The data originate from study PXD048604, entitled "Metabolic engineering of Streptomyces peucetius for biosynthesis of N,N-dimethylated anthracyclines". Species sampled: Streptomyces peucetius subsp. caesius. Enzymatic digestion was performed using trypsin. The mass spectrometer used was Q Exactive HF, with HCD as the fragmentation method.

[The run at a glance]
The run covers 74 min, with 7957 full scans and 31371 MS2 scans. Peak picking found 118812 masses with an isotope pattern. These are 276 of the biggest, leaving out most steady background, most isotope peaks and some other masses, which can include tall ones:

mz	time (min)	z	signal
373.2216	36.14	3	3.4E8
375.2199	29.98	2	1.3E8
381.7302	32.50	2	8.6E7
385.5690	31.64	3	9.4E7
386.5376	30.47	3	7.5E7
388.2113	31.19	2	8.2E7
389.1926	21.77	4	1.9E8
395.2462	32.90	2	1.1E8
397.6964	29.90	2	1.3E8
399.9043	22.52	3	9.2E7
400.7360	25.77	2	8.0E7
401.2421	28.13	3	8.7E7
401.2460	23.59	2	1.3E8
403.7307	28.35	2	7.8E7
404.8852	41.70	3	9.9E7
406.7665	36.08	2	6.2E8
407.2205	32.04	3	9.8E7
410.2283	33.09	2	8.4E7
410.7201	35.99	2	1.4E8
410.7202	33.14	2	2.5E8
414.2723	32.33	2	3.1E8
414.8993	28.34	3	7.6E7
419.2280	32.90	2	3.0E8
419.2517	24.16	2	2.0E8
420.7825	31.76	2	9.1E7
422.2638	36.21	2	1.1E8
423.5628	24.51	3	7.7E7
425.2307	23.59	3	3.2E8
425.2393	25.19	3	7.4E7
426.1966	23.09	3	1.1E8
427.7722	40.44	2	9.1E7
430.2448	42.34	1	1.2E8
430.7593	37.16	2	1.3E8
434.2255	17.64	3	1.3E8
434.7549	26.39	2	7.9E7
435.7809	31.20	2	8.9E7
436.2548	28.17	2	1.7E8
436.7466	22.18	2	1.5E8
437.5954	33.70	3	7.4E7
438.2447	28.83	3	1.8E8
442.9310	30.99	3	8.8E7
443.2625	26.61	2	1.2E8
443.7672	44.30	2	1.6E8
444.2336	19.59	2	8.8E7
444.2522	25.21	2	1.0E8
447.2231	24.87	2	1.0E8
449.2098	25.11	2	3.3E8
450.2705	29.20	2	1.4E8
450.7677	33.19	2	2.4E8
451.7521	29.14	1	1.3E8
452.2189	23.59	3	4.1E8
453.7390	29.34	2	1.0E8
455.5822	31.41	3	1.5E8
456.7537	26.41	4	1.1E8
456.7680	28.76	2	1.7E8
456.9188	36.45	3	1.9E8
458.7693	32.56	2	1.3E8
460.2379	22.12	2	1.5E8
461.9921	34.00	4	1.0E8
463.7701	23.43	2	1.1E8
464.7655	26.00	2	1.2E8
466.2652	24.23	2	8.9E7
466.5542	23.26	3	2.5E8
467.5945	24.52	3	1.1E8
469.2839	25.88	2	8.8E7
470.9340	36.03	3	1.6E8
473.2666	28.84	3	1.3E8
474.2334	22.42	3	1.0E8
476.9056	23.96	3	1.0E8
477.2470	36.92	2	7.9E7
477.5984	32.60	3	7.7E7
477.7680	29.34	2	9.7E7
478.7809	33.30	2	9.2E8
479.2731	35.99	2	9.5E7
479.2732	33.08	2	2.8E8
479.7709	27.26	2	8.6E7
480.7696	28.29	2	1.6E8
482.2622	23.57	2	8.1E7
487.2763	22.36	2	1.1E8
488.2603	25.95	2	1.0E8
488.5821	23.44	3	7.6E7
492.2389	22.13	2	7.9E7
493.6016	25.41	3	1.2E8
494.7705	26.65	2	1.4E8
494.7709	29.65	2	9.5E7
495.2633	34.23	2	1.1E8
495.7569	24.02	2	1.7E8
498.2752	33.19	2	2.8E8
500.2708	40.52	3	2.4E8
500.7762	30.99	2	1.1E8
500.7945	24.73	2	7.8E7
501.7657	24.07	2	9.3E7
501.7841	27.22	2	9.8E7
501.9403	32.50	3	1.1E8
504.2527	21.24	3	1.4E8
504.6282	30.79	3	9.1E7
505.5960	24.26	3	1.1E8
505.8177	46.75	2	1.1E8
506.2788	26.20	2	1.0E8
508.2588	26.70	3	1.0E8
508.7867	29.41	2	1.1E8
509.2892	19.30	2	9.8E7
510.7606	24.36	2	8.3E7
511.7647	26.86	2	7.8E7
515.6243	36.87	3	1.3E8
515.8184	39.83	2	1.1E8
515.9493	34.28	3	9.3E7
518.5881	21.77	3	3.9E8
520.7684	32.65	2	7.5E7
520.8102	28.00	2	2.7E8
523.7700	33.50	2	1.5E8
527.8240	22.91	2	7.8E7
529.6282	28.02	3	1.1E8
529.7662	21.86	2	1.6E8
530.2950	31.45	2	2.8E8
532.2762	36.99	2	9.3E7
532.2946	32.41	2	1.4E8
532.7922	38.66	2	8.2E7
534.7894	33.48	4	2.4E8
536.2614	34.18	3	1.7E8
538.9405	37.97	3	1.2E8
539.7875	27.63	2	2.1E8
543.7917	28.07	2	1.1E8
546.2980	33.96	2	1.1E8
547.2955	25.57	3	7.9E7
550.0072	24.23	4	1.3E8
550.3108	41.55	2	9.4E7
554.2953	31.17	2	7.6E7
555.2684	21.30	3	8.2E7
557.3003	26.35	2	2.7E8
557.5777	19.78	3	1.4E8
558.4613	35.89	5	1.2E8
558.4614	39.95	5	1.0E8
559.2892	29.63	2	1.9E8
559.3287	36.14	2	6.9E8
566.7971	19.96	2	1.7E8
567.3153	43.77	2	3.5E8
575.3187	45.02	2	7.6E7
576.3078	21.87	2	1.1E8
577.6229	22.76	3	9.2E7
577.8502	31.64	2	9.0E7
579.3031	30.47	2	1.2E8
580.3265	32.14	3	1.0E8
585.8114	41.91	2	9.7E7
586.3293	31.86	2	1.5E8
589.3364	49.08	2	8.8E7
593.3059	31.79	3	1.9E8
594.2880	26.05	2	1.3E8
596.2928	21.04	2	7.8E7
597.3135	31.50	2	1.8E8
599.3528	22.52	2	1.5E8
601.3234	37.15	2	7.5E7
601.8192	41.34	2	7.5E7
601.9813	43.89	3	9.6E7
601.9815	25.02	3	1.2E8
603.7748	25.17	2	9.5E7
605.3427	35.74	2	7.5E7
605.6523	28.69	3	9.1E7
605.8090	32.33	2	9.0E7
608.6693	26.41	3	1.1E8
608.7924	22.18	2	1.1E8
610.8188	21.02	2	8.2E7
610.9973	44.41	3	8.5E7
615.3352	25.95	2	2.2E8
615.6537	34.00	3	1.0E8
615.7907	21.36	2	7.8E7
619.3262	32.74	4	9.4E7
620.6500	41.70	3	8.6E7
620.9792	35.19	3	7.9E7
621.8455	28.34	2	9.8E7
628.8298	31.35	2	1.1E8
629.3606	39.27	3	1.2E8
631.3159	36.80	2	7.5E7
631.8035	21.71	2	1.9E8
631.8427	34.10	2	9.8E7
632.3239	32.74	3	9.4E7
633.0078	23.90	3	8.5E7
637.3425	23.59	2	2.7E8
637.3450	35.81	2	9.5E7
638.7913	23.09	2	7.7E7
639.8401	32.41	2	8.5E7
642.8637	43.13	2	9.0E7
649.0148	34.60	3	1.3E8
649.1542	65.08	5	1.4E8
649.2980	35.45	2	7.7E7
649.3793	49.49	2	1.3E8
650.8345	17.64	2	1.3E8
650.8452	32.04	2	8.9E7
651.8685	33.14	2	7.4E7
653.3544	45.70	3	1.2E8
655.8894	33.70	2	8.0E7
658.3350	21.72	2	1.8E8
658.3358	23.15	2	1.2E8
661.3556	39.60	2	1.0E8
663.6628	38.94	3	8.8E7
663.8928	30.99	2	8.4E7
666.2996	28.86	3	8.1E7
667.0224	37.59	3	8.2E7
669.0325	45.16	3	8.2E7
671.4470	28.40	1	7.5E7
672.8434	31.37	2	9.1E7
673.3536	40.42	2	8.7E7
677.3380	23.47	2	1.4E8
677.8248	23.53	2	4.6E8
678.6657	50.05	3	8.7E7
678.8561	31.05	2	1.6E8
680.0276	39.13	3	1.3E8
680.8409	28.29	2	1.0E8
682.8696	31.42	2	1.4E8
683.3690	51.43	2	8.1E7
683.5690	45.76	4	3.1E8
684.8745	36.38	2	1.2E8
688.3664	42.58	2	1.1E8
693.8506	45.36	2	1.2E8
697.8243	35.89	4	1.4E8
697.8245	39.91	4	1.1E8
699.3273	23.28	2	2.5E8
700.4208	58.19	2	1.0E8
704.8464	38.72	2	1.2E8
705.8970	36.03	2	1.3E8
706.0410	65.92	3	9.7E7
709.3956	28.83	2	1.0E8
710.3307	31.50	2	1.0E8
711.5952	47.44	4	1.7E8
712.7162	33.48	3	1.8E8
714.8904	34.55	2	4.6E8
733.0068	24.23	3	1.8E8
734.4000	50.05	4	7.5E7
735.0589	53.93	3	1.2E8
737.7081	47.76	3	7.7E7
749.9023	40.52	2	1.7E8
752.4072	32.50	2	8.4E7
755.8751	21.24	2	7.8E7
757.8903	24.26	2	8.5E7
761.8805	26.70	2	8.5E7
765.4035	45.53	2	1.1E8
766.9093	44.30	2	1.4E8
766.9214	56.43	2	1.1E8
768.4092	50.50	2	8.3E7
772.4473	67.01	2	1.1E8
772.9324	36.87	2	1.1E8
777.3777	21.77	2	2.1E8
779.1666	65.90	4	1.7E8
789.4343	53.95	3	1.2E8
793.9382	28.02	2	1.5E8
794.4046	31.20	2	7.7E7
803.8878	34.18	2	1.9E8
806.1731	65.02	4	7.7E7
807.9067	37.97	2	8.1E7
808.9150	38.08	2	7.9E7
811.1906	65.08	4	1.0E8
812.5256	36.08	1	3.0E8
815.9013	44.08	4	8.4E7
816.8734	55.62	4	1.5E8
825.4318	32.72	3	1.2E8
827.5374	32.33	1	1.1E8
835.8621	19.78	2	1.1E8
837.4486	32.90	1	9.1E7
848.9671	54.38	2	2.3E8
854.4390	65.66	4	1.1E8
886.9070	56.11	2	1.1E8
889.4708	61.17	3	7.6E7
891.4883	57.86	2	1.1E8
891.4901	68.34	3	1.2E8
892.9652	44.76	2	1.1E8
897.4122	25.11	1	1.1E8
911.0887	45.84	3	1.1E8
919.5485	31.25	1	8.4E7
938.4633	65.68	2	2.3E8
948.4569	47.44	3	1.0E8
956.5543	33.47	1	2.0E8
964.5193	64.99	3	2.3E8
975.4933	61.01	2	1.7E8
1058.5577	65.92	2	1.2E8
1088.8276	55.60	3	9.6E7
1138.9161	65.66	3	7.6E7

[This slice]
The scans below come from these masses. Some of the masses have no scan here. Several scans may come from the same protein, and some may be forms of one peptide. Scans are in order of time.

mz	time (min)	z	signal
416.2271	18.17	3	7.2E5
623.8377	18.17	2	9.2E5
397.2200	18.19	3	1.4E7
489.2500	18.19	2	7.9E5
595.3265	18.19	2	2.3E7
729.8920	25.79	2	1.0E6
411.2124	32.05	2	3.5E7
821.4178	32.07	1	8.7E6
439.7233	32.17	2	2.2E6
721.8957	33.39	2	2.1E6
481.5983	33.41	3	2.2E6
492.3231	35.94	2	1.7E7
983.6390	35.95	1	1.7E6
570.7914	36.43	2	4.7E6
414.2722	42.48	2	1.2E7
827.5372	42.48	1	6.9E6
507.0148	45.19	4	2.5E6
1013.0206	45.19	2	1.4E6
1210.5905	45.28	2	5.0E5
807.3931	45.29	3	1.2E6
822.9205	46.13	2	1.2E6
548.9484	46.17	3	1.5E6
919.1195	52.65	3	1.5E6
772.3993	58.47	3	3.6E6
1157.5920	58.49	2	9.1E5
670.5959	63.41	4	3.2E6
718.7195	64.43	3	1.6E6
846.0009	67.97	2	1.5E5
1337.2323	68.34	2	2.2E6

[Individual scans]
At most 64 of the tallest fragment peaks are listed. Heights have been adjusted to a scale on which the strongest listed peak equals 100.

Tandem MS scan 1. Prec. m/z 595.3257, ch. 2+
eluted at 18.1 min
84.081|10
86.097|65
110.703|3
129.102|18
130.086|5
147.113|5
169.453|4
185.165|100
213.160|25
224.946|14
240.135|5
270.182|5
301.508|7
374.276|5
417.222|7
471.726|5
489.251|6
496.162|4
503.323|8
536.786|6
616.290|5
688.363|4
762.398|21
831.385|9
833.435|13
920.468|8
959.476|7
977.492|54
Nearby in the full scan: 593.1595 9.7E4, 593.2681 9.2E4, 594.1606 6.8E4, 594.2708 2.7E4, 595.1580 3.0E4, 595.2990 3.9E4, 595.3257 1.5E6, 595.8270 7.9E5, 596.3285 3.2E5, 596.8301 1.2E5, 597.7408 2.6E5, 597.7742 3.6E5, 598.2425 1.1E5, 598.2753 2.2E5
Best hit: VIGSAGSDEKVK
Match confidence: 99%
From: NADP-dependent oxidoreductase (OGH68_10940, A0ABY6I5E0)
Fragment matches:
185.165 a2
86.097 imm. L/I
977.492 y10
213.160 b2
762.398 y7
129.102 y1-H2O
833.435 y8
84.081 imm. K-NH3
503.323 y4
920.468 y9
417.222 y8^2+
959.476 y10-H2O
489.251 y10^2+
536.786 y11-H2O^2+
270.182 b3
374.276 y3
147.113 y1
130.086 y1-NH3

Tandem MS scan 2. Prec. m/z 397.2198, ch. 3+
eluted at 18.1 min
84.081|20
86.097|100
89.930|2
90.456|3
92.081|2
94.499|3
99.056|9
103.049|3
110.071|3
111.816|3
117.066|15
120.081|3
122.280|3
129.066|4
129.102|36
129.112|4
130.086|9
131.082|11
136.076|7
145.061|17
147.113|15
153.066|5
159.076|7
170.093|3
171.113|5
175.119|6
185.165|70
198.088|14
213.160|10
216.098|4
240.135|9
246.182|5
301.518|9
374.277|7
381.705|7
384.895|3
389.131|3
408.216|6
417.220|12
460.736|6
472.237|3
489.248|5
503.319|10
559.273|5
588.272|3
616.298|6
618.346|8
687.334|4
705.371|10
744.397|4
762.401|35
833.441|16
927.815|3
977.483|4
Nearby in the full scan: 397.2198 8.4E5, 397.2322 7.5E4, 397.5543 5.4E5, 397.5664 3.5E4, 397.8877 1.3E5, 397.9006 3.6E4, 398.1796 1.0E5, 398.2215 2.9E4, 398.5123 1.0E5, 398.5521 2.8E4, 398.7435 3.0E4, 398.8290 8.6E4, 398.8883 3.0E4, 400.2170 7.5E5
Same neutral mass as scan 1, in a different charge state and at about the same time. The peaks in common include that scan's y1, y3, y4, y7, y8, y8^2+, y10 and y10^2+.
Best hit: VIGSAGSDEKVK
Match confidence: 99%
From: NADP-dependent oxidoreductase (OGH68_10940, A0ABY6I5E0)
Fragment matches:
86.097 imm. L/I
185.165 a2
129.102 y1-H2O
762.401 y7
84.081 imm. K-NH3
145.061 int. GS
833.441 y8
117.066 int. GS-CO
147.113 y1
198.088 int. GSA-H2O
417.220 y8^2+
131.082 int. SA-CO
705.371 y6
213.160 b2
503.319 y4
130.086 y1-NH3
618.346 y5
381.705 y7^2+
159.076 int. SA
374.277 y3
460.736 y9^2+
408.216 y8-H2O^2+
171.113 int. IG
246.182 y2
489.248 y10^2+
977.483 y10
744.397 y7-H2O
129.066 int. AG
216.098 int. GSA
687.334 b8
389.131 int. GSDE
472.237 int. DEKV

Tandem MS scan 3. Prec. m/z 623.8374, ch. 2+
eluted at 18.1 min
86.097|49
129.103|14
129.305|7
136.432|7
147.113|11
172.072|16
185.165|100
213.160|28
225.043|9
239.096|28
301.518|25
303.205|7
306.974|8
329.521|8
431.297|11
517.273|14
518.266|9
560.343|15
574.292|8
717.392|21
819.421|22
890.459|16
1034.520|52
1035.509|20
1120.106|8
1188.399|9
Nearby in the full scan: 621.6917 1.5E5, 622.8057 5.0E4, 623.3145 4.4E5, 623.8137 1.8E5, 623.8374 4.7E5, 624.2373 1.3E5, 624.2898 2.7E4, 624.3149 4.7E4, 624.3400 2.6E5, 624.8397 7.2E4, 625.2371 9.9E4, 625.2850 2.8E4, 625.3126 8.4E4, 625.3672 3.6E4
Compared with scan 2, the neutral mass is about 57.02 Da heavier. Shared peaks include that scan's b2 and y1. Moved by the same mass: scan 2's y3 to 431.297, y4 to 560.343, y7 to 819.421, y8 to 890.459, y10 to 1034.520.
Best hit: VIGSAGSDEK(+57.02)VK
Match confidence: 60%
From: NADP-dependent oxidoreductase (OGH68_10940, A0ABY6I5E0), if the peptide is right
Fragment matches:
185.165 a2
1034.520 y10
86.097 imm. L/I
213.160 b2
819.421 y7
890.459 y8
560.343 y4
129.103 y1-H2O
147.113 y1
431.297 y3

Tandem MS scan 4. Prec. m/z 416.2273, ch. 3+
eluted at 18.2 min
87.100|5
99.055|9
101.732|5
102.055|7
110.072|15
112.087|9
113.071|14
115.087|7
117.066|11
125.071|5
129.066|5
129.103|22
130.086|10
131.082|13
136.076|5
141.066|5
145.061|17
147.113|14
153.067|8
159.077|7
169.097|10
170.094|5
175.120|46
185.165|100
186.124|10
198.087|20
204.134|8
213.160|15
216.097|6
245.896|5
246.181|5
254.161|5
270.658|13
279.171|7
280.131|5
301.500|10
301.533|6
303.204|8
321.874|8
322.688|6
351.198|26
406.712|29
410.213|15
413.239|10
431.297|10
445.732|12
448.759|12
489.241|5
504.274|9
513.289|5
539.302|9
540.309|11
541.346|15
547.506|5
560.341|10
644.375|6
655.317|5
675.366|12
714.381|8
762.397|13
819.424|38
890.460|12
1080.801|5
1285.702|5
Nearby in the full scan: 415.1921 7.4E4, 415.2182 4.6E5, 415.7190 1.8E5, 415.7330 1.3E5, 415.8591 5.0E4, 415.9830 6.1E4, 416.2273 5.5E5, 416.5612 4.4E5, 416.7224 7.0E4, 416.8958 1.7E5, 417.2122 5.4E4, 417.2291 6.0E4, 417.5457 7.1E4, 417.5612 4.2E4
Against scan 2, this peptide measures about 57.02 Da heavier. Shared peaks include scan 2's b2, y1 and y2. Moved by the same mass: that scan's y3 to 431.297, y4 to 560.341, y5 to 675.366, y6 to 762.397, y7 to 819.424.
Best hit: VIGSAGSDEK(+57.02)VK
Match confidence: 70%
From: NADP-dependent oxidoreductase (OGH68_10940, A0ABY6I5E0), if the peptide is right
Fragment matches:
185.165 a2
819.424 y7
129.103 y1-H2O
198.087 int. GSA-H2O
410.213 y7^2+
213.160 b2
147.113 y1
762.397 y6
675.366 y5
445.732 y8^2+
890.460 y8
560.341 y4
130.086 y1-NH3
431.297 y3
102.055 imm. E
216.097 int. GSA
246.181 y2

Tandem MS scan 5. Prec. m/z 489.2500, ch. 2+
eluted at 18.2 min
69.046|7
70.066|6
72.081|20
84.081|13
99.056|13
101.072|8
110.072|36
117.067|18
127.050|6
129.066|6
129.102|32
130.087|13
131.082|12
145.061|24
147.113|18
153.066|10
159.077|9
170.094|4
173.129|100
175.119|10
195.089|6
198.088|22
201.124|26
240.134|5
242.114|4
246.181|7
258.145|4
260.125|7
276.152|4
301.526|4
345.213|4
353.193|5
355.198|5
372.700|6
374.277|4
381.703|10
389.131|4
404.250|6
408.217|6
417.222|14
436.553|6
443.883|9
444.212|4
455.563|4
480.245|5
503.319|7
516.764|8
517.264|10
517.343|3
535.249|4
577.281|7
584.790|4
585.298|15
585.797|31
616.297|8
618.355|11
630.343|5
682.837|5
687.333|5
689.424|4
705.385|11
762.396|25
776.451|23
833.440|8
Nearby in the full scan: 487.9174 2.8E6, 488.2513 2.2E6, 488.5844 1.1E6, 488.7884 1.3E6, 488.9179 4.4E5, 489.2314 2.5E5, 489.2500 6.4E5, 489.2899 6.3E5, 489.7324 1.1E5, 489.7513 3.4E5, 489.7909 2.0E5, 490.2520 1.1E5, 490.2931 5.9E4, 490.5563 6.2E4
Against scan 1, this peptide measures about 212.15 Da lighter. The two peak together, so the shorter may have broken off the longer in the ion source. Shared peaks include scan 1's y1, y3, y4, y7, y8 and y8^2+.
Best hit: GSAGSDEKVK
Match confidence: 99%
From: NADP-dependent oxidoreductase (OGH68_10940, A0ABY6I5E0)
Fragment matches:
129.102 y1-H2O
762.396 y7
145.061 b2
198.088 b3-H2O
72.081 imm. V
117.067 a2
147.113 y1
417.222 y8^2+
130.087 y1-NH3
84.081 imm. K-NH3
705.385 y6
381.703 y7^2+
833.440 y8
503.319 y4
246.181 y2
408.217 y8-H2O^2+
372.700 y7-H2O^2+
127.050 b2-H2O
480.245 prec-H2O^2+
353.193 y6^2+
374.277 y3
389.131 int. GSDE

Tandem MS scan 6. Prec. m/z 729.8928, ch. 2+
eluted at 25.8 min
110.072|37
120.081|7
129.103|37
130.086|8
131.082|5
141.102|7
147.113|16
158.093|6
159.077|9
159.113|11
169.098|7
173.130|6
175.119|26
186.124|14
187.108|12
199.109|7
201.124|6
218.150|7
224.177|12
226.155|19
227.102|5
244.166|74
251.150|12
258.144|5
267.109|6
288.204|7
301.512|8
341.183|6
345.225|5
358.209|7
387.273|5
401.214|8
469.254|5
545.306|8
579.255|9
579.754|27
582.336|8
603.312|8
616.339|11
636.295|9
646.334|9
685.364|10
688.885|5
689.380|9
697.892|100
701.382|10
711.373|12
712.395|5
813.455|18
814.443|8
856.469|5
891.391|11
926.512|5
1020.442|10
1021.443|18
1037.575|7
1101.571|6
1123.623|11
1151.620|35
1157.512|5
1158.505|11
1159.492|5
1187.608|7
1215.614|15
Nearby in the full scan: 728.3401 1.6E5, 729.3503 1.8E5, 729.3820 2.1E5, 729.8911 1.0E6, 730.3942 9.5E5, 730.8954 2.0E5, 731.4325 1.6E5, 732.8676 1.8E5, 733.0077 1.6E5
Best hit: SAAM(+15.99)RIPITGSNPK
Match confidence: 99%
From: Glutamine synthetase (glnA, A0ABY6I4A8)
Fragment matches:
697.892 prec-CH4SO^2+
244.166 y2
129.103 y1-H2O
1151.620 b12-CH4SO
226.155 y2-H2O
813.455 y8
147.113 y1
1215.614 b12
159.077 b2
646.334 b6
603.312 y6
582.336 b6-CH4SO
130.086 y1-NH3
358.209 y3
1037.575 b11-CH4SO
341.183 y3-NH3
1101.571 b11
856.469 b8
131.082 a2
469.254 b5-CH4SO

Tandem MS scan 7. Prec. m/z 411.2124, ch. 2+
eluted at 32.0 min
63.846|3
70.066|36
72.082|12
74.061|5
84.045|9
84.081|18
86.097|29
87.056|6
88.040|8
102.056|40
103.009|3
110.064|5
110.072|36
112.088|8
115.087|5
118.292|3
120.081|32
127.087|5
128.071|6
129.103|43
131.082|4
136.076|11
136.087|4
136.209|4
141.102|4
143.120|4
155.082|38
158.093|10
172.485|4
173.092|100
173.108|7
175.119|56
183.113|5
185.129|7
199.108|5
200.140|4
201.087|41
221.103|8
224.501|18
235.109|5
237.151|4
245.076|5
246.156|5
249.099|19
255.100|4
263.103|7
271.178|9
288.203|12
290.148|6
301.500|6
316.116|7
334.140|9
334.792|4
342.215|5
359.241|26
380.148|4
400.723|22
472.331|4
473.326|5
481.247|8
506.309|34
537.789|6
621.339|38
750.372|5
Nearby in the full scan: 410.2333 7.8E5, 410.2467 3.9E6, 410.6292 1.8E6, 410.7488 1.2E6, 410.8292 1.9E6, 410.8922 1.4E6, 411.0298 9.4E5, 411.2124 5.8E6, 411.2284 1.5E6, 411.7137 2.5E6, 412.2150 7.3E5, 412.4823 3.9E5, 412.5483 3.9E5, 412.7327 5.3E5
Best hit: AEDFALR
Match confidence: 99%
From: NADP-dependent oxidoreductase (OGH68_10940, A0ABY6I5E0)
Fragment matches:
173.092 a2
175.119 y1
201.087 b2
102.056 imm. E
621.339 y5
506.309 y4
120.081 imm. F
86.097 imm. L/I
359.241 y3
288.203 y2
158.093 y1-NH3
84.045 imm. E-H2O
271.178 y2-NH3
334.140 int. DFA
112.088 imm. R-NH3
88.040 imm. D
316.116 b3
263.103 int. DF
185.129 int. AL
245.076 int. ED
750.372 y6
235.109 int. DF-CO
342.215 y3-NH3

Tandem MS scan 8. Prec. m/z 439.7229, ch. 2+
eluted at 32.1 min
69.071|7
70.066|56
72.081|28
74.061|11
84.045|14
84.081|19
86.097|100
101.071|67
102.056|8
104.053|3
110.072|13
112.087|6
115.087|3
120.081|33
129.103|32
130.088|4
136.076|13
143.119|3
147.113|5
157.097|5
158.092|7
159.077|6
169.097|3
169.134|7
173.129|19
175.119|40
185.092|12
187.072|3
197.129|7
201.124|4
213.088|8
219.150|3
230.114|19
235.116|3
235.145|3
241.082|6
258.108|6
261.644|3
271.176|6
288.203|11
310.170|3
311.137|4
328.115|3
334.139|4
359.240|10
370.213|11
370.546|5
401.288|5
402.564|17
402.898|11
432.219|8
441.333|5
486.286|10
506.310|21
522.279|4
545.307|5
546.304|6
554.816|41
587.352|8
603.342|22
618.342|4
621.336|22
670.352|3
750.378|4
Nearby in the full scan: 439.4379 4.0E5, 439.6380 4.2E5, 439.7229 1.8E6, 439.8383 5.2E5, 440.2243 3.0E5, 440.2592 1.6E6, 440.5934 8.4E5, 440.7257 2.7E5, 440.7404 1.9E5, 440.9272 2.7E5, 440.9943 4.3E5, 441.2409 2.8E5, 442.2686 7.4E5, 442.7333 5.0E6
Relative to scan 7, this peptide measures about 57.02 Da heavier. Recurring here: scan 7's y1, y2, y3, y4, y5 and y6. Shifted by that mass: scan 7's b2 to 258.108.
Best hit: (+57.02)-AEDFALR
Match confidence: 85%
From: NADP-dependent oxidoreductase (OGH68_10940, A0ABY6I5E0)
Fragment matches:
86.097 imm. L/I
101.071 a1
175.119 y1
120.081 imm. F
621.336 y5
506.310 y4
230.114 a2
84.045 imm. E-H2O
288.203 y2
359.240 y3
102.056 imm. E
158.092 y1-NH3
271.176 y2-NH3
258.108 b2
112.087 imm. R-NH3
334.139 int. DFA
750.378 y6

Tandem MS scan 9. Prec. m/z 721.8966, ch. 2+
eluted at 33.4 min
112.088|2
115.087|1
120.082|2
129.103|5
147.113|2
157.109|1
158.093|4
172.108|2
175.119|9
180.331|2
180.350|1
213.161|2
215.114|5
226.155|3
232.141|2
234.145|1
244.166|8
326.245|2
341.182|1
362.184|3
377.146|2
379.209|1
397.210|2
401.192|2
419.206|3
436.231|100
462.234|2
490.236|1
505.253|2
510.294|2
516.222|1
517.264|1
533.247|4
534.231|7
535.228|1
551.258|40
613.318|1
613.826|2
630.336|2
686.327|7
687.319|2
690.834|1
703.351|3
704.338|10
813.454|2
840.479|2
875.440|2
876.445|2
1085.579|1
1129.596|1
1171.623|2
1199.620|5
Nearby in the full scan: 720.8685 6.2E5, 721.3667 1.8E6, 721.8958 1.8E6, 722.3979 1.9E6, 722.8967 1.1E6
Compared with scan 6, the neutral mass is about 15.99 Da lighter. Recurring here: that scan's y1, y2 and y8. Moved by the same mass: that scan's b6 to 630.336, b8 to 840.479, b11 to 1085.579, b12 to 1199.620.
Best hit: SAAMRIPITGSNPK
Match confidence: 90%
From: Glutamine synthetase (glnA, A0ABY6I4A8)
Fragment matches:
244.166 y2
1199.620 b12
129.103 y1-H2O
226.155 y2-H2O
147.113 y1
112.088 imm. R-NH3
1171.623 a12
813.454 y8
840.479 b8
630.336 b6
341.182 y3-NH3
1085.579 b11
613.318 b6-NH3

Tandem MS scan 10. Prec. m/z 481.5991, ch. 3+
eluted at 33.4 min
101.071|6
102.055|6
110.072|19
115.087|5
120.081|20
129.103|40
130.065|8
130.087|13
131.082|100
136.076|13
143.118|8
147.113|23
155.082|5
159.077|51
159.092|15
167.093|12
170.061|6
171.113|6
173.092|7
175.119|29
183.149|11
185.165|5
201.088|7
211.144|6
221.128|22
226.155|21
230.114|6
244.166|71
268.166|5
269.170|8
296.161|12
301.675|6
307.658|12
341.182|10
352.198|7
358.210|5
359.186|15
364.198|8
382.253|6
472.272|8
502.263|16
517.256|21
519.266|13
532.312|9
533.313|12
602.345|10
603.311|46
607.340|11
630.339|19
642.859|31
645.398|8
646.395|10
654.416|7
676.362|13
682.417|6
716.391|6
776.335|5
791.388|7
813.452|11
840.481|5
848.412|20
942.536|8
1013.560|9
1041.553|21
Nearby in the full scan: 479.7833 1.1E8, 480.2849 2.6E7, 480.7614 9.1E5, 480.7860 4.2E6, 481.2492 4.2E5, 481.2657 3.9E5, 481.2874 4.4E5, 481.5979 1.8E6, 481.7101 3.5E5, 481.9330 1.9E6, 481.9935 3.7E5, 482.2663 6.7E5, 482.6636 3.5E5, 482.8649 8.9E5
Same neutral mass as scan 9, in a different charge state and at about the same time. Recurring here: that scan's b6, b8, y1, y2 and y8.
Best hit: SAAMRIPITGSNPK
Match confidence: 99%
From: Glutamine synthetase (glnA, A0ABY6I4A8)
Fragment matches:
131.082 a2
244.166 y2
159.077 b2
603.311 y6
129.103 y1-H2O
642.859 y12^2+
147.113 y1
226.155 y2-H2O
517.256 b5
630.339 b6
502.263 y5
359.186 int. AMR
130.087 y1-NH3
183.149 int. IP-CO
607.340 y11^2+
813.452 y8
602.345 a6
341.182 y3-NH3
472.272 int. AMRI
364.198 b7^2+
716.391 y7
230.114 b3
211.144 int. IP
358.210 y3
840.481 b8

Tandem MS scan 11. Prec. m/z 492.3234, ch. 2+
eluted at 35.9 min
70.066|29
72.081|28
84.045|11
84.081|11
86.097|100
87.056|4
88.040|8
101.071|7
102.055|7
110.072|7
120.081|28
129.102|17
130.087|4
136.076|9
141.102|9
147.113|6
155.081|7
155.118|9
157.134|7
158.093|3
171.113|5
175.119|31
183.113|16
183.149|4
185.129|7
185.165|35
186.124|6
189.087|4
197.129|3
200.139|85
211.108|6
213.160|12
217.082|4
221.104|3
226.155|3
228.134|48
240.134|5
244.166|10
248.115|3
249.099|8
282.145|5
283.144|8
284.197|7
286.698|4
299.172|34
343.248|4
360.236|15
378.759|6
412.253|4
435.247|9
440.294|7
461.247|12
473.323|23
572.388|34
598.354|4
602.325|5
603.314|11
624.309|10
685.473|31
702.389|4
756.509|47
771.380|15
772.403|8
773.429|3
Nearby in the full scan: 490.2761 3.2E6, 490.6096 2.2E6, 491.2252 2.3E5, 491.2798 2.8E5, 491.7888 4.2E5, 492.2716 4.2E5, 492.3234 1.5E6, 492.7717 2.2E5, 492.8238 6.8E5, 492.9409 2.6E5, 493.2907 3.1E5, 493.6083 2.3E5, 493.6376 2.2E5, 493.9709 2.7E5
Best hit: NLALVIGKR
Match confidence: 99%
From: NADP-dependent oxidoreductase (OGH68_10940, A0ABY6I5E0)
Fragment matches:
86.097 imm. L/I
200.139 a2
228.134 b2
756.509 y7
185.165 int. LV-CO
299.172 b3
572.388 y5
685.473 y6
175.119 y1
72.081 imm. V
473.323 y4
360.236 y3
213.160 int. LV
84.081 imm. K-NH3
185.129 int. LA
284.197 int. ALV
157.134 int. LA-CO
186.124 int. GK
378.759 y7^2+
211.108 b2-NH3
282.145 b3-NH3
171.113 int. IG
87.056 a1
286.698 y5^2+
412.253 b4
158.093 y1-NH3

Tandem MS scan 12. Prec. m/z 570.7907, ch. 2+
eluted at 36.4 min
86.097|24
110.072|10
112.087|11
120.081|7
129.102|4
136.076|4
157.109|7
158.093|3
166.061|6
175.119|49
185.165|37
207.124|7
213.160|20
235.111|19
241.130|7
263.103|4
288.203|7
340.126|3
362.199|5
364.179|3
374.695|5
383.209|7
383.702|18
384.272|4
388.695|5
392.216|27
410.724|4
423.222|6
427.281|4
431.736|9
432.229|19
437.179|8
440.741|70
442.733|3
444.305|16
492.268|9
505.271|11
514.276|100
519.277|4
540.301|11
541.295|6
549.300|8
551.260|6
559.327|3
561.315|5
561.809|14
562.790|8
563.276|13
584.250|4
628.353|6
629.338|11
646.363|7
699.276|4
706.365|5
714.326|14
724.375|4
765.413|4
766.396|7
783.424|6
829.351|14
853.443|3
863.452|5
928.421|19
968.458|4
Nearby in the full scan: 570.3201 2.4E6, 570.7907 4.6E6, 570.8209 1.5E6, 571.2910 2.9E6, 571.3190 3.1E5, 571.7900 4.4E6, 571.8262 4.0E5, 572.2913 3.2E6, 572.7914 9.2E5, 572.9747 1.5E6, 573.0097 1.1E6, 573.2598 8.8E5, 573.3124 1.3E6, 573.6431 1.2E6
Best hit: LVVDYSTGMR
Match confidence: 99%
From: ABC transporter ATP-binding protein (OGH68_15785, A0ABY6IA03)
Fragment matches:
175.119 y1
185.165 a2
86.097 imm. L/I
213.160 b2
928.421 y8
714.326 y6
829.351 y7
112.087 imm. R-NH3
157.109 y1-H2O
551.260 y5
136.076 imm. Y
158.093 y1-NH3

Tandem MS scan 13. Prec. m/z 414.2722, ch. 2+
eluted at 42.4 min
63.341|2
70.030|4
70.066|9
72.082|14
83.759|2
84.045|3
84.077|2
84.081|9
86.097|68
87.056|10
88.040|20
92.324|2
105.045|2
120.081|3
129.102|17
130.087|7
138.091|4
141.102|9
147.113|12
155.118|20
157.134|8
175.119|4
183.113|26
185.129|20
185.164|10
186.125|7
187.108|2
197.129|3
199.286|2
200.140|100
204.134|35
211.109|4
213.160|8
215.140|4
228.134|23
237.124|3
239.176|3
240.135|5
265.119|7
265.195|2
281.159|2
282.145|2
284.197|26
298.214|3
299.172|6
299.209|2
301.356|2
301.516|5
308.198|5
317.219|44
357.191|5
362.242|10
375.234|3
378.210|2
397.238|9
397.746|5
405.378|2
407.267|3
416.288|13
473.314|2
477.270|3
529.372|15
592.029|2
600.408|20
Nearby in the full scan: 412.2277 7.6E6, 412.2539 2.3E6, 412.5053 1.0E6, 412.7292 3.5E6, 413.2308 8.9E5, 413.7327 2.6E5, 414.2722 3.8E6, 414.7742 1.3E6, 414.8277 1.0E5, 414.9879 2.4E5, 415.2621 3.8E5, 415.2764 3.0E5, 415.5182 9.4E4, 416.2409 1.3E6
Compared with scan 11, the neutral mass is about 156.10 Da lighter. The peaks in common include that scan's b2 and b3. Shifted by that mass: that scan's y3 to 204.134 (y2 here), y4 to 317.219 (y3 here), y5 to 416.288 (y4 here), y6 to 529.372 (y5 here), y7 to 600.408 (y6 here).
Best hit: NLALVIGK
Match confidence: 99%
From: NADP-dependent oxidoreductase (OGH68_10940, A0ABY6I5E0)
Fragment matches:
200.140 a2
86.097 imm. L/I
317.219 y3
204.134 y2
284.197 int. ALV
228.134 b2
185.129 int. LA
600.408 y6
129.102 y1-H2O
529.372 y5
72.082 imm. V
416.288 y4
147.113 y1
87.056 a1
185.164 int. LV-CO
84.081 imm. K-NH3
157.134 int. LA-CO
213.160 int. LV
186.125 y2-H2O
130.087 y1-NH3
299.172 b3
211.109 b2-NH3
298.214 int. LAL
281.159 b3-H2O
282.145 b3-NH3
187.108 y2-NH3
299.209 y3-H2O

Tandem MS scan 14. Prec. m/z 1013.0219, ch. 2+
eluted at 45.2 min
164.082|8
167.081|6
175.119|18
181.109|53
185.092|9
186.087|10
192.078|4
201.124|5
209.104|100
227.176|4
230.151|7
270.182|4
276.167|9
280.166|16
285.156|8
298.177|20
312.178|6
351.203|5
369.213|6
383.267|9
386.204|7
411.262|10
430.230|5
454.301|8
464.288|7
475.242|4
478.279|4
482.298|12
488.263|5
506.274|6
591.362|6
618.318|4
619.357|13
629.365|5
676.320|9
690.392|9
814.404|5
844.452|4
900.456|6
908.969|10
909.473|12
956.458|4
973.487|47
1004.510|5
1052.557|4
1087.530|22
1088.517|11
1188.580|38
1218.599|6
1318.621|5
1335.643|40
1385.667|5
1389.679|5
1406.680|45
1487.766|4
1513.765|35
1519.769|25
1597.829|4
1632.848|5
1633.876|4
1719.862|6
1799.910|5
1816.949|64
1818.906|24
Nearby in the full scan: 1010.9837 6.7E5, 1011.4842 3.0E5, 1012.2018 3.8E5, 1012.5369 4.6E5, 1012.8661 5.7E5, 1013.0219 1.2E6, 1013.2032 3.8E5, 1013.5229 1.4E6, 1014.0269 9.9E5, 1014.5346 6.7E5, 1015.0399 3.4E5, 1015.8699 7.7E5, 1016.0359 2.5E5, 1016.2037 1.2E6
Best hit: HAPSLLAFTNPTVNSYHR
Match confidence: 99%
From: Glutamine synthetase (glnA, A0ABY6I4A8)
Fragment matches:
209.104 b2
1816.949 y16
181.109 a2
973.487 y8
1406.680 y12
1335.643 y11
1188.580 y10
1519.769 y13
1087.530 y9
298.177 int. PSL
175.119 y1
280.166 int. PSL-H2O
619.357 b6
482.298 int. PSLLA
909.473 y16^2+ isotope
411.262 int. PSLL
908.969 y16^2+
676.320 y5
185.092 int. PS
690.392 b7
900.456 y16-NH3^2+
506.274 b5
312.178 y2
1719.862 y15
591.362 a6
167.081 int. PS-H2O
369.213 int. APSL
1004.510 prec-NH3^2+
1799.910 y16-NH3
1318.621 y11-NH3
201.124 int. SL
488.263 b5-H2O
629.365 int. PSLLAF
1632.848 y14
475.242 y3
478.279 a5
227.176 int. LL
956.458 y8-NH3
1052.557 b10

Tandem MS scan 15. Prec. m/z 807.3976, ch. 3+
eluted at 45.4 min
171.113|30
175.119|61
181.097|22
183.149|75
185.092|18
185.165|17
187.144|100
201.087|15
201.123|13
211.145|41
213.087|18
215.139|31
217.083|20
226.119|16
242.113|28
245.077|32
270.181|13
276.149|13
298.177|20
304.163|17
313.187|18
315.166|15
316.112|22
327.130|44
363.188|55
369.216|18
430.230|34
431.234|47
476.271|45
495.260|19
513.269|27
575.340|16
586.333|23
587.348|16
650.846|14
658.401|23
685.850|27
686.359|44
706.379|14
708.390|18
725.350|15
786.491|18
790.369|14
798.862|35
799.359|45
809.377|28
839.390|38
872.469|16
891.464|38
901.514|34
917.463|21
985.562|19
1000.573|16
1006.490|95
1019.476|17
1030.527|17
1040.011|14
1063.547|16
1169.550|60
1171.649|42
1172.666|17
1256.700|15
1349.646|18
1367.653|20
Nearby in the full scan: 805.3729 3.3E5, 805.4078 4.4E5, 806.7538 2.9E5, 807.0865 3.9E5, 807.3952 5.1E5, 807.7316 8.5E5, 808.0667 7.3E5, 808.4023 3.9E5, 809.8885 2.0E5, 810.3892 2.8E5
Best hit: TIPISAGSPDNPTYN(+0.98)GQMVISEK
Match confidence: 90%
Fragment matches:
187.144 a2
1006.490 y9
1169.550 y10
363.188 y3
431.234 int. MVIS
799.359 y14^2+ isotope
476.271 y4
327.130 int. PDN
891.464 y8
798.862 y14^2+
215.139 b2
242.113 int. GSP
513.269 int. PISAGS
298.177 int. PIS
1367.653 y12
369.216 int. PISA
1349.646 y12-H2O
575.340 y5
706.379 y6

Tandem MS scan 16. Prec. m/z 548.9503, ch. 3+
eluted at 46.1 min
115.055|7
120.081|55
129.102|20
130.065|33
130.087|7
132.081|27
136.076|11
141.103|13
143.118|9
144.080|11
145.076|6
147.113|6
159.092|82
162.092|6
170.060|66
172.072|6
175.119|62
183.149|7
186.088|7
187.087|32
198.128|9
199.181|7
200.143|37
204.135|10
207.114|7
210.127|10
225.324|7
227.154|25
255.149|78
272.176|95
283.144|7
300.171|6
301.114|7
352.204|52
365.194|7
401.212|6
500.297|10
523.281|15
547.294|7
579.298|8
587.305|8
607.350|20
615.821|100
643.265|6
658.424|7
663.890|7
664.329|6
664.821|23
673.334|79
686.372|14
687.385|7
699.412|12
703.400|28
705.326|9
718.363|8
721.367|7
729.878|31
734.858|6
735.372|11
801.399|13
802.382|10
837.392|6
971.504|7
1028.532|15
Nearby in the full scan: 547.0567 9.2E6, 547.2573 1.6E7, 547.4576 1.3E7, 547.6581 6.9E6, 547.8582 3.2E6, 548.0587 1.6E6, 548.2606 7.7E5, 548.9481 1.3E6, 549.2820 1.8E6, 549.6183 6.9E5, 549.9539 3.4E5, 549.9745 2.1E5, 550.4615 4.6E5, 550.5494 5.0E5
Best hit: WIN(+0.98)GQGGLDWSVRR
Match confidence: 90%
Fragment matches:
615.821 y11^2+
272.176 a2
159.092 imm. W
673.334 y12^2+
175.119 y1
352.204 y5^2+
729.878 y13^2+
703.400 y5
664.821 y12-NH3^2+
1028.532 y9-NH3
523.281 y9^2+
686.372 y5-NH3
801.399 y6-NH3
500.297 y4-NH3
587.305 y10^2+
186.088 int. GQ
721.367 y13-NH3^2+
971.504 y8-NH3
301.114 int. N(+0.98)GQ
664.329 y12-H2O^2+
300.171 b2

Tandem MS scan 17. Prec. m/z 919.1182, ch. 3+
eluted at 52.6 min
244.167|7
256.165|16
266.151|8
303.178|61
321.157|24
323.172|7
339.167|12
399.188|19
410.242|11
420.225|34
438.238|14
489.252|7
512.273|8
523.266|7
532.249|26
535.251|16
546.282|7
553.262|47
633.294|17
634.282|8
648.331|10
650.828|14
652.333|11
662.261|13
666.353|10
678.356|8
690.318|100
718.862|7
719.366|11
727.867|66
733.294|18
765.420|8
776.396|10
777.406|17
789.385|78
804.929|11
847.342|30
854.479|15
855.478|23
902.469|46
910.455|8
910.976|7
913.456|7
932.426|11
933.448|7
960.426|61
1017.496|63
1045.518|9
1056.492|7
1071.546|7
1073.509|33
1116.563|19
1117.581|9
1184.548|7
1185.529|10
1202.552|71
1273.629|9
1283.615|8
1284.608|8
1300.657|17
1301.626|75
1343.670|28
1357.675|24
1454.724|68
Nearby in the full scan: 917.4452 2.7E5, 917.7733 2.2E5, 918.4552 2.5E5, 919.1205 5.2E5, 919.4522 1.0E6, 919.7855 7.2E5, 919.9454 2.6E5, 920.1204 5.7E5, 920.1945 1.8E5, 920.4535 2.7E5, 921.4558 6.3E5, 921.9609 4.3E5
Best hit: TMYEHANLIEVPGPSVDIVGTGGDGAR
Match confidence: 99%
Fragment matches:
690.318 y8
789.385 y9
1301.626 b11
1202.552 b10
1454.724 y16
727.867 y16^2+
1017.496 y11
960.426 b8
303.178 y3
553.262 int. PGPSVD
902.469 y10
1073.509 b9
847.342 b7
532.249 y6
1357.675 y15
1116.563 y12
399.188 int. PSVD
733.294 b6
1300.657 y14
633.294 y7
777.406 y17^2+
438.238 int. PGPSV
650.828 y14^2+
662.261 b5
339.167 int. PGPS
719.366 y16-H2O^2+ isotope
932.426 a8
1185.529 b10-NH3
1273.629 a11
1045.518 a9
1284.608 b11-H2O isotope
512.273 int. PSVDI
1283.615 b11-H2O
1056.492 b9-NH3
1184.548 b10-H2O
718.862 y16-H2O^2+

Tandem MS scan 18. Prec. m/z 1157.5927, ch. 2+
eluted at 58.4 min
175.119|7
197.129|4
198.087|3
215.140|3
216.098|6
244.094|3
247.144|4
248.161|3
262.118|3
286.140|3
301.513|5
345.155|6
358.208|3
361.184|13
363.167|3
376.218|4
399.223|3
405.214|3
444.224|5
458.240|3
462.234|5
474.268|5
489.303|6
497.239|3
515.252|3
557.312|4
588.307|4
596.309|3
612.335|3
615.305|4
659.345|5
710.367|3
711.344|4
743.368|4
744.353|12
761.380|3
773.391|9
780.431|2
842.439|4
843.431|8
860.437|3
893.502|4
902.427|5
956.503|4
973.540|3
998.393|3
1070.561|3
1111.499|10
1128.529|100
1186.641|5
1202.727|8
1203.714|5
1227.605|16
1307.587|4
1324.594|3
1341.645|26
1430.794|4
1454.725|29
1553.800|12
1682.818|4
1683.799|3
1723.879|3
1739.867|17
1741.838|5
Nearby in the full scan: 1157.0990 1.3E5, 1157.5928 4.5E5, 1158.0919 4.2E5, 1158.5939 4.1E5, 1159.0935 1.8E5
Best hit: VFNTLGEVLNVPEENANIGER
Match confidence: 99%
Fragment matches:
1128.529 y10
1454.725 y13
1341.645 y12
1739.867 y16
1227.605 y11
361.184 b3
1553.800 y14
744.353 b7-NH3
1111.499 y10-NH3
773.391 y7
843.431 b8-NH3
175.119 y1
216.098 int. NT
345.155 int. FNT-H2O
462.234 b4
444.224 b4-H2O
659.345 y6
1186.641 b11
474.268 y4
902.427 y8
842.439 b8-H2O
588.307 y5
1682.818 y15
247.144 b2
197.129 int. VP
743.368 b7-H2O
615.305 b6-NH3
956.503 b9-NH3
557.312 b5-H2O
363.167 int. FNT
244.094 int. EN
262.118 int. FN
399.223 int. LGEV
860.437 b8
198.087 int. NT-H2O
1324.594 y12-NH3
215.140 int. TL
286.140 int. GEV
973.540 b9
1070.561 b10-NH3
761.380 b7

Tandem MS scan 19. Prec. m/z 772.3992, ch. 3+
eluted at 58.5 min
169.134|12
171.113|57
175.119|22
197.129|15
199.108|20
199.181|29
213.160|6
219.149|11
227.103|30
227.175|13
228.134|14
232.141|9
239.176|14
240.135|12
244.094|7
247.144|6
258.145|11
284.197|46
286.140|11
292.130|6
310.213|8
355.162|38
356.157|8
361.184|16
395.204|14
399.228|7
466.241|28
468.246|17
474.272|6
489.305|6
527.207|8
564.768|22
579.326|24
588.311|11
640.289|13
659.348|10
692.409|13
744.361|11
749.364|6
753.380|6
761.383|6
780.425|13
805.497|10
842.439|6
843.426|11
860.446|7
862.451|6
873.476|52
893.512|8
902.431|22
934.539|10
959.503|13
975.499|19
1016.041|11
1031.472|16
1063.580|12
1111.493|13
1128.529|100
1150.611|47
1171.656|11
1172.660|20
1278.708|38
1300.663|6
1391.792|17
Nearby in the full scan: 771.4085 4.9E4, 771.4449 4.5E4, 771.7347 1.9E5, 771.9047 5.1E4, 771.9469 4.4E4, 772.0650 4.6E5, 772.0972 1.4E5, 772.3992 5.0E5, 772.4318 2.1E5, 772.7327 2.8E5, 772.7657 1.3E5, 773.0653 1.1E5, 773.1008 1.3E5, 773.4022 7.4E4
Best hit: VFNTLGEVLNVPEENANIGER selected as M+1
Match confidence: 98%
Fragment matches:
1128.529 y10
902.431 y8
175.119 y1
564.768 y10^2+
361.184 b3
1031.472 y9
1111.493 y10-NH3
744.361 b7-NH3
588.311 y5
219.149 a2
843.426 b8-NH3
286.140 int. GEV
659.348 y6
860.446 b8
247.144 b2
474.272 y4
761.383 b7
842.439 b8-H2O

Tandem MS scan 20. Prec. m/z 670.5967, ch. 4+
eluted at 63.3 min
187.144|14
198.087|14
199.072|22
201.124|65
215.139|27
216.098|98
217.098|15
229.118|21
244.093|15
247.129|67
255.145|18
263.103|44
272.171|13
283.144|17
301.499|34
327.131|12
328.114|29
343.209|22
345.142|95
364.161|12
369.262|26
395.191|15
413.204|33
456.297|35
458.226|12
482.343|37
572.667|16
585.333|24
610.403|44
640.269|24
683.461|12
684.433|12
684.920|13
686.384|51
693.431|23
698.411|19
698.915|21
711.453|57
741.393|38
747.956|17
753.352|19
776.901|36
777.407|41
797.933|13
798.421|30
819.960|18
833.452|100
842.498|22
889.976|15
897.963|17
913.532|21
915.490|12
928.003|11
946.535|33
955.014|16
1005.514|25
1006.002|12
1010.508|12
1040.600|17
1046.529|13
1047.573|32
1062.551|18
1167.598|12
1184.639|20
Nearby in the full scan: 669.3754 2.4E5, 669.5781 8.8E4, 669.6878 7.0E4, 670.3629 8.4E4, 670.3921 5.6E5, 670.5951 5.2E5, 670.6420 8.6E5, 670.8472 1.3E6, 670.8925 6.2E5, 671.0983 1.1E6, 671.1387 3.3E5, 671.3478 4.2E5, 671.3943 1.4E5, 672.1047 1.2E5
Best hit: TNEIAPIQLRPHPHEFELYFDI
Match confidence: 60%
From: Glutamine synthetase (glnA, A0ABY6I4A8), if the peptide is right
Fragment matches:
216.098 b2
345.142 b3
247.129 y2
741.393 y18^3+
328.114 b3-NH3
1005.514 b17^2+
199.072 b2-NH3
229.118 y2-H2O
198.087 b2-H2O
364.161 int. PHE
327.131 b3-H2O
458.226 b4

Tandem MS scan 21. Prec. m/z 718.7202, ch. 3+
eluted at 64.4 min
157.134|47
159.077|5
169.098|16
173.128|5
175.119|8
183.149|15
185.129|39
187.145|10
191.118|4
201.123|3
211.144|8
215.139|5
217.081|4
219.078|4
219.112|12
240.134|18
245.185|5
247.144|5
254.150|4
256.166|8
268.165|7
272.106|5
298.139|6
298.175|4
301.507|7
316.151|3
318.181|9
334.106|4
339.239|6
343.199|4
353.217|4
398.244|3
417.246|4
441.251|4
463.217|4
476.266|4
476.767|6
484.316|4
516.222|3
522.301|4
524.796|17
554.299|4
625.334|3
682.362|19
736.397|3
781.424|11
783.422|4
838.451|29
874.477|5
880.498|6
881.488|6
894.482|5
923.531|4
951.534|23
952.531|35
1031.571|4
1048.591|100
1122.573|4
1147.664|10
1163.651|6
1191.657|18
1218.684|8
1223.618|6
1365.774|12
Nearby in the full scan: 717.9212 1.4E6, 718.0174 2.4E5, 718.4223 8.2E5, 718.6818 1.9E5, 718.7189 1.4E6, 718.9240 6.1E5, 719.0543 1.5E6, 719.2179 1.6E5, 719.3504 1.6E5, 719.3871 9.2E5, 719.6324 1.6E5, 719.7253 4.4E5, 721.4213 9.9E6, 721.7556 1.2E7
Best hit: ALASMDTVFAVPLGVGAHLER
Match confidence: 99%
Fragment matches:
1048.591 y10
157.134 a2
185.129 b2
838.451 y8
951.534 y9
682.362 y6
524.796 y10^2+
183.149 int. PL-CO
1365.774 y13
219.112 int. FA
781.424 y7
1147.664 y11
318.181 int. VFA
256.166 b3
175.119 y1
1218.684 y12
211.144 int. PL
268.165 int. AVP
298.139 int. DTV-H2O
159.077 int. AS
247.144 int. VF
173.128 int. TV-CO
1031.571 y10-NH3
476.266 y9^2+
417.246 y3
191.118 int. FA-CO
343.199 b4
463.217 int. DTVF
554.299 y4
334.106 int. SMD
219.078 int. SM
217.081 int. DT
201.123 int. TV
625.334 y5
316.151 int. DTV
Another precursor seems to contribute: TITGTDLVDSIFR (2+, m/z 719.39): b2 215.139, y4 522.301, y6 736.397, y10 1122.573, y11 1223.618

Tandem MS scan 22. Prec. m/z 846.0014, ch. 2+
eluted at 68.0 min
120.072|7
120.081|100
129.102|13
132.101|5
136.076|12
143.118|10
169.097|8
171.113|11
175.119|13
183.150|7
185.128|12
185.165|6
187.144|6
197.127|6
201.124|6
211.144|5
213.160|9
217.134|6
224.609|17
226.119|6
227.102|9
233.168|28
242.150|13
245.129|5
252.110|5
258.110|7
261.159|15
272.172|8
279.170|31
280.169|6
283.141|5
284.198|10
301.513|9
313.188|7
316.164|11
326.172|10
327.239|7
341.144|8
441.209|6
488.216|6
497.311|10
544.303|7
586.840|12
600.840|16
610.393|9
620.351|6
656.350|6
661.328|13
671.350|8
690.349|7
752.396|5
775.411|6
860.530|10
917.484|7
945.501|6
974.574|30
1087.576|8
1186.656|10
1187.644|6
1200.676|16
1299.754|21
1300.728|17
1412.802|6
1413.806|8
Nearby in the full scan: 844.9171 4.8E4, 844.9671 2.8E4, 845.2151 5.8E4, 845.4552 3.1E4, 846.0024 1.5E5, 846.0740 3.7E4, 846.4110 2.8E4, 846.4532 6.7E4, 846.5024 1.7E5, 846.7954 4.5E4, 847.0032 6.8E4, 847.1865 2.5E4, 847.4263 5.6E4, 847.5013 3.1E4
Best hit: IGLAAALLHNPEVLFL
Match confidence: 99%
From: ABC transporter ATP-binding protein (OGH68_15785, A0ABY6IA03)
Fragment matches:
120.081 imm. F
279.170 y2
974.574 b10
1299.754 b13
1200.676 b12
600.840 b12^2+
261.159 y2-H2O
242.150 int. GLA
171.113 b2
143.118 a2
860.530 b9
284.198 b3
326.172 int. PEV
497.311 b6
610.393 b7
341.144 int. NPE
1413.806 b14 isotope
313.188 int. GLAA
1412.802 b14
132.101 y1

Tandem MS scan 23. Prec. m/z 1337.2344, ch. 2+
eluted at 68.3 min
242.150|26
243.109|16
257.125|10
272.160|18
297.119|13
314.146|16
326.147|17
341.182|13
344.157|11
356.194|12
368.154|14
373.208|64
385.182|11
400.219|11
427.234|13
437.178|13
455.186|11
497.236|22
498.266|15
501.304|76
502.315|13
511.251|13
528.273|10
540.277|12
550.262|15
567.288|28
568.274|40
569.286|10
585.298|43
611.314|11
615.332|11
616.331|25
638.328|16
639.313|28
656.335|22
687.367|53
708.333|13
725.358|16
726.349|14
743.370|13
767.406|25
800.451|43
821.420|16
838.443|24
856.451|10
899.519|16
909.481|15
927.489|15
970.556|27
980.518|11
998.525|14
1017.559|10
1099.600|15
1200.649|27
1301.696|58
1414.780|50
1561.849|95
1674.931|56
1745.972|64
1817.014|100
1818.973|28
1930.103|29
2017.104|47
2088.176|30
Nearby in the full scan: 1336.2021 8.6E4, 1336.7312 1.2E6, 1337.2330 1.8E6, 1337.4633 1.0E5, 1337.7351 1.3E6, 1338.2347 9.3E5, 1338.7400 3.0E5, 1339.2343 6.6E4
Best hit: unassigned

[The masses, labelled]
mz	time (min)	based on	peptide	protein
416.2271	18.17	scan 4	VIGSAGSDEK(+57.02)VK (uncertain)	NADP-dependent oxidoreductase (A0ABY6I5E0), if the peptide is right
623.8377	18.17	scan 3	VIGSAGSDEK(+57.02)VK (uncertain)	NADP-dependent oxidoreductase (A0ABY6I5E0), if the peptide is right
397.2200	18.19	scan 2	VIGSAGSDEKVK	NADP-dependent oxidoreductase (A0ABY6I5E0)
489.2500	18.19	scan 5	GSAGSDEKVK	NADP-dependent oxidoreductase (A0ABY6I5E0)
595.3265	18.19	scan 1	VIGSAGSDEKVK	NADP-dependent oxidoreductase (A0ABY6I5E0)
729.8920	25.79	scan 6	SAAM(+15.99)RIPITGSNPK	glnA
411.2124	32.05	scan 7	AEDFALR	NADP-dependent oxidoreductase (A0ABY6I5E0)
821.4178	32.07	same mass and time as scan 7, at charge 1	AEDFALR	NADP-dependent oxidoreductase (A0ABY6I5E0)
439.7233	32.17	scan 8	(+57.02)-AEDFALR	NADP-dependent oxidoreductase (A0ABY6I5E0)
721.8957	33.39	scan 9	SAAMRIPITGSNPK	glnA
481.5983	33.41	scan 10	SAAMRIPITGSNPK	glnA
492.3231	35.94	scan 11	NLALVIGKR	NADP-dependent oxidoreductase (A0ABY6I5E0)
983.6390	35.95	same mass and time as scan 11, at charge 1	NLALVIGKR	NADP-dependent oxidoreductase (A0ABY6I5E0)
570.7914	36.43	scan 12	LVVDYSTGMR	ABC transporter ATP-binding protein (A0ABY6IA03)
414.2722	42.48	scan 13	NLALVIGK	NADP-dependent oxidoreductase (A0ABY6I5E0)
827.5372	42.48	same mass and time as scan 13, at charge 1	NLALVIGK	NADP-dependent oxidoreductase (A0ABY6I5E0)
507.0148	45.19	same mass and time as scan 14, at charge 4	HAPSLLAFTNPTVNSYHR	glnA
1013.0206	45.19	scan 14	HAPSLLAFTNPTVNSYHR	glnA
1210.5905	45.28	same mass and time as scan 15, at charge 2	TIPISAGSPDNPTYN(+0.98)GQMVISEK	-
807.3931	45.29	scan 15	TIPISAGSPDNPTYN(+0.98)GQMVISEK	-
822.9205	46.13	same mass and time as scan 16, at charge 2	WIN(+0.98)GQGGLDWSVRR	-
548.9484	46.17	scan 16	WIN(+0.98)GQGGLDWSVRR	-
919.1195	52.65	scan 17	TMYEHANLIEVPGPSVDIVGTGGDGAR	-
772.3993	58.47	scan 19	VFNTLGEVLNVPEENANIGER selected as M+1	-
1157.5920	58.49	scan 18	VFNTLGEVLNVPEENANIGER	-
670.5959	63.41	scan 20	TNEIAPIQLRPHPHEFELYFDI (uncertain)	glnA, if the peptide is right
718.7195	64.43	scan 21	ALASMDTVFAVPLGVGAHLER	-
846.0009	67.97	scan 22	IGLAAALLHNPEVLFL	ABC transporter ATP-binding protein (A0ABY6IA03)
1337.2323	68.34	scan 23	unknown	-

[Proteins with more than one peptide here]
- Scans 1, 2, 5, 7, 8, 11 and 13: 5 peptides of NADP-dependent oxidoreductase (OGH68_10940, A0ABY6I5E0). These scans cover residues 23-29, 178-189 and 265-273 of its 338 residues. Scans 3 and 4 may belong here too.
- Scans 6, 9, 10 and 14: 2 peptides of Glutamine synthetase (glnA, A0ABY6I4A8). These scans cover residues 303-320 and 339-352 of its 469 residues. Scan 20 may belong here too.
- Scans 12 and 22: 2 peptides of ABC transporter ATP-binding protein (OGH68_15785, A0ABY6IA03). These scans cover residues 146-155 and 158-173 of its 270 residues.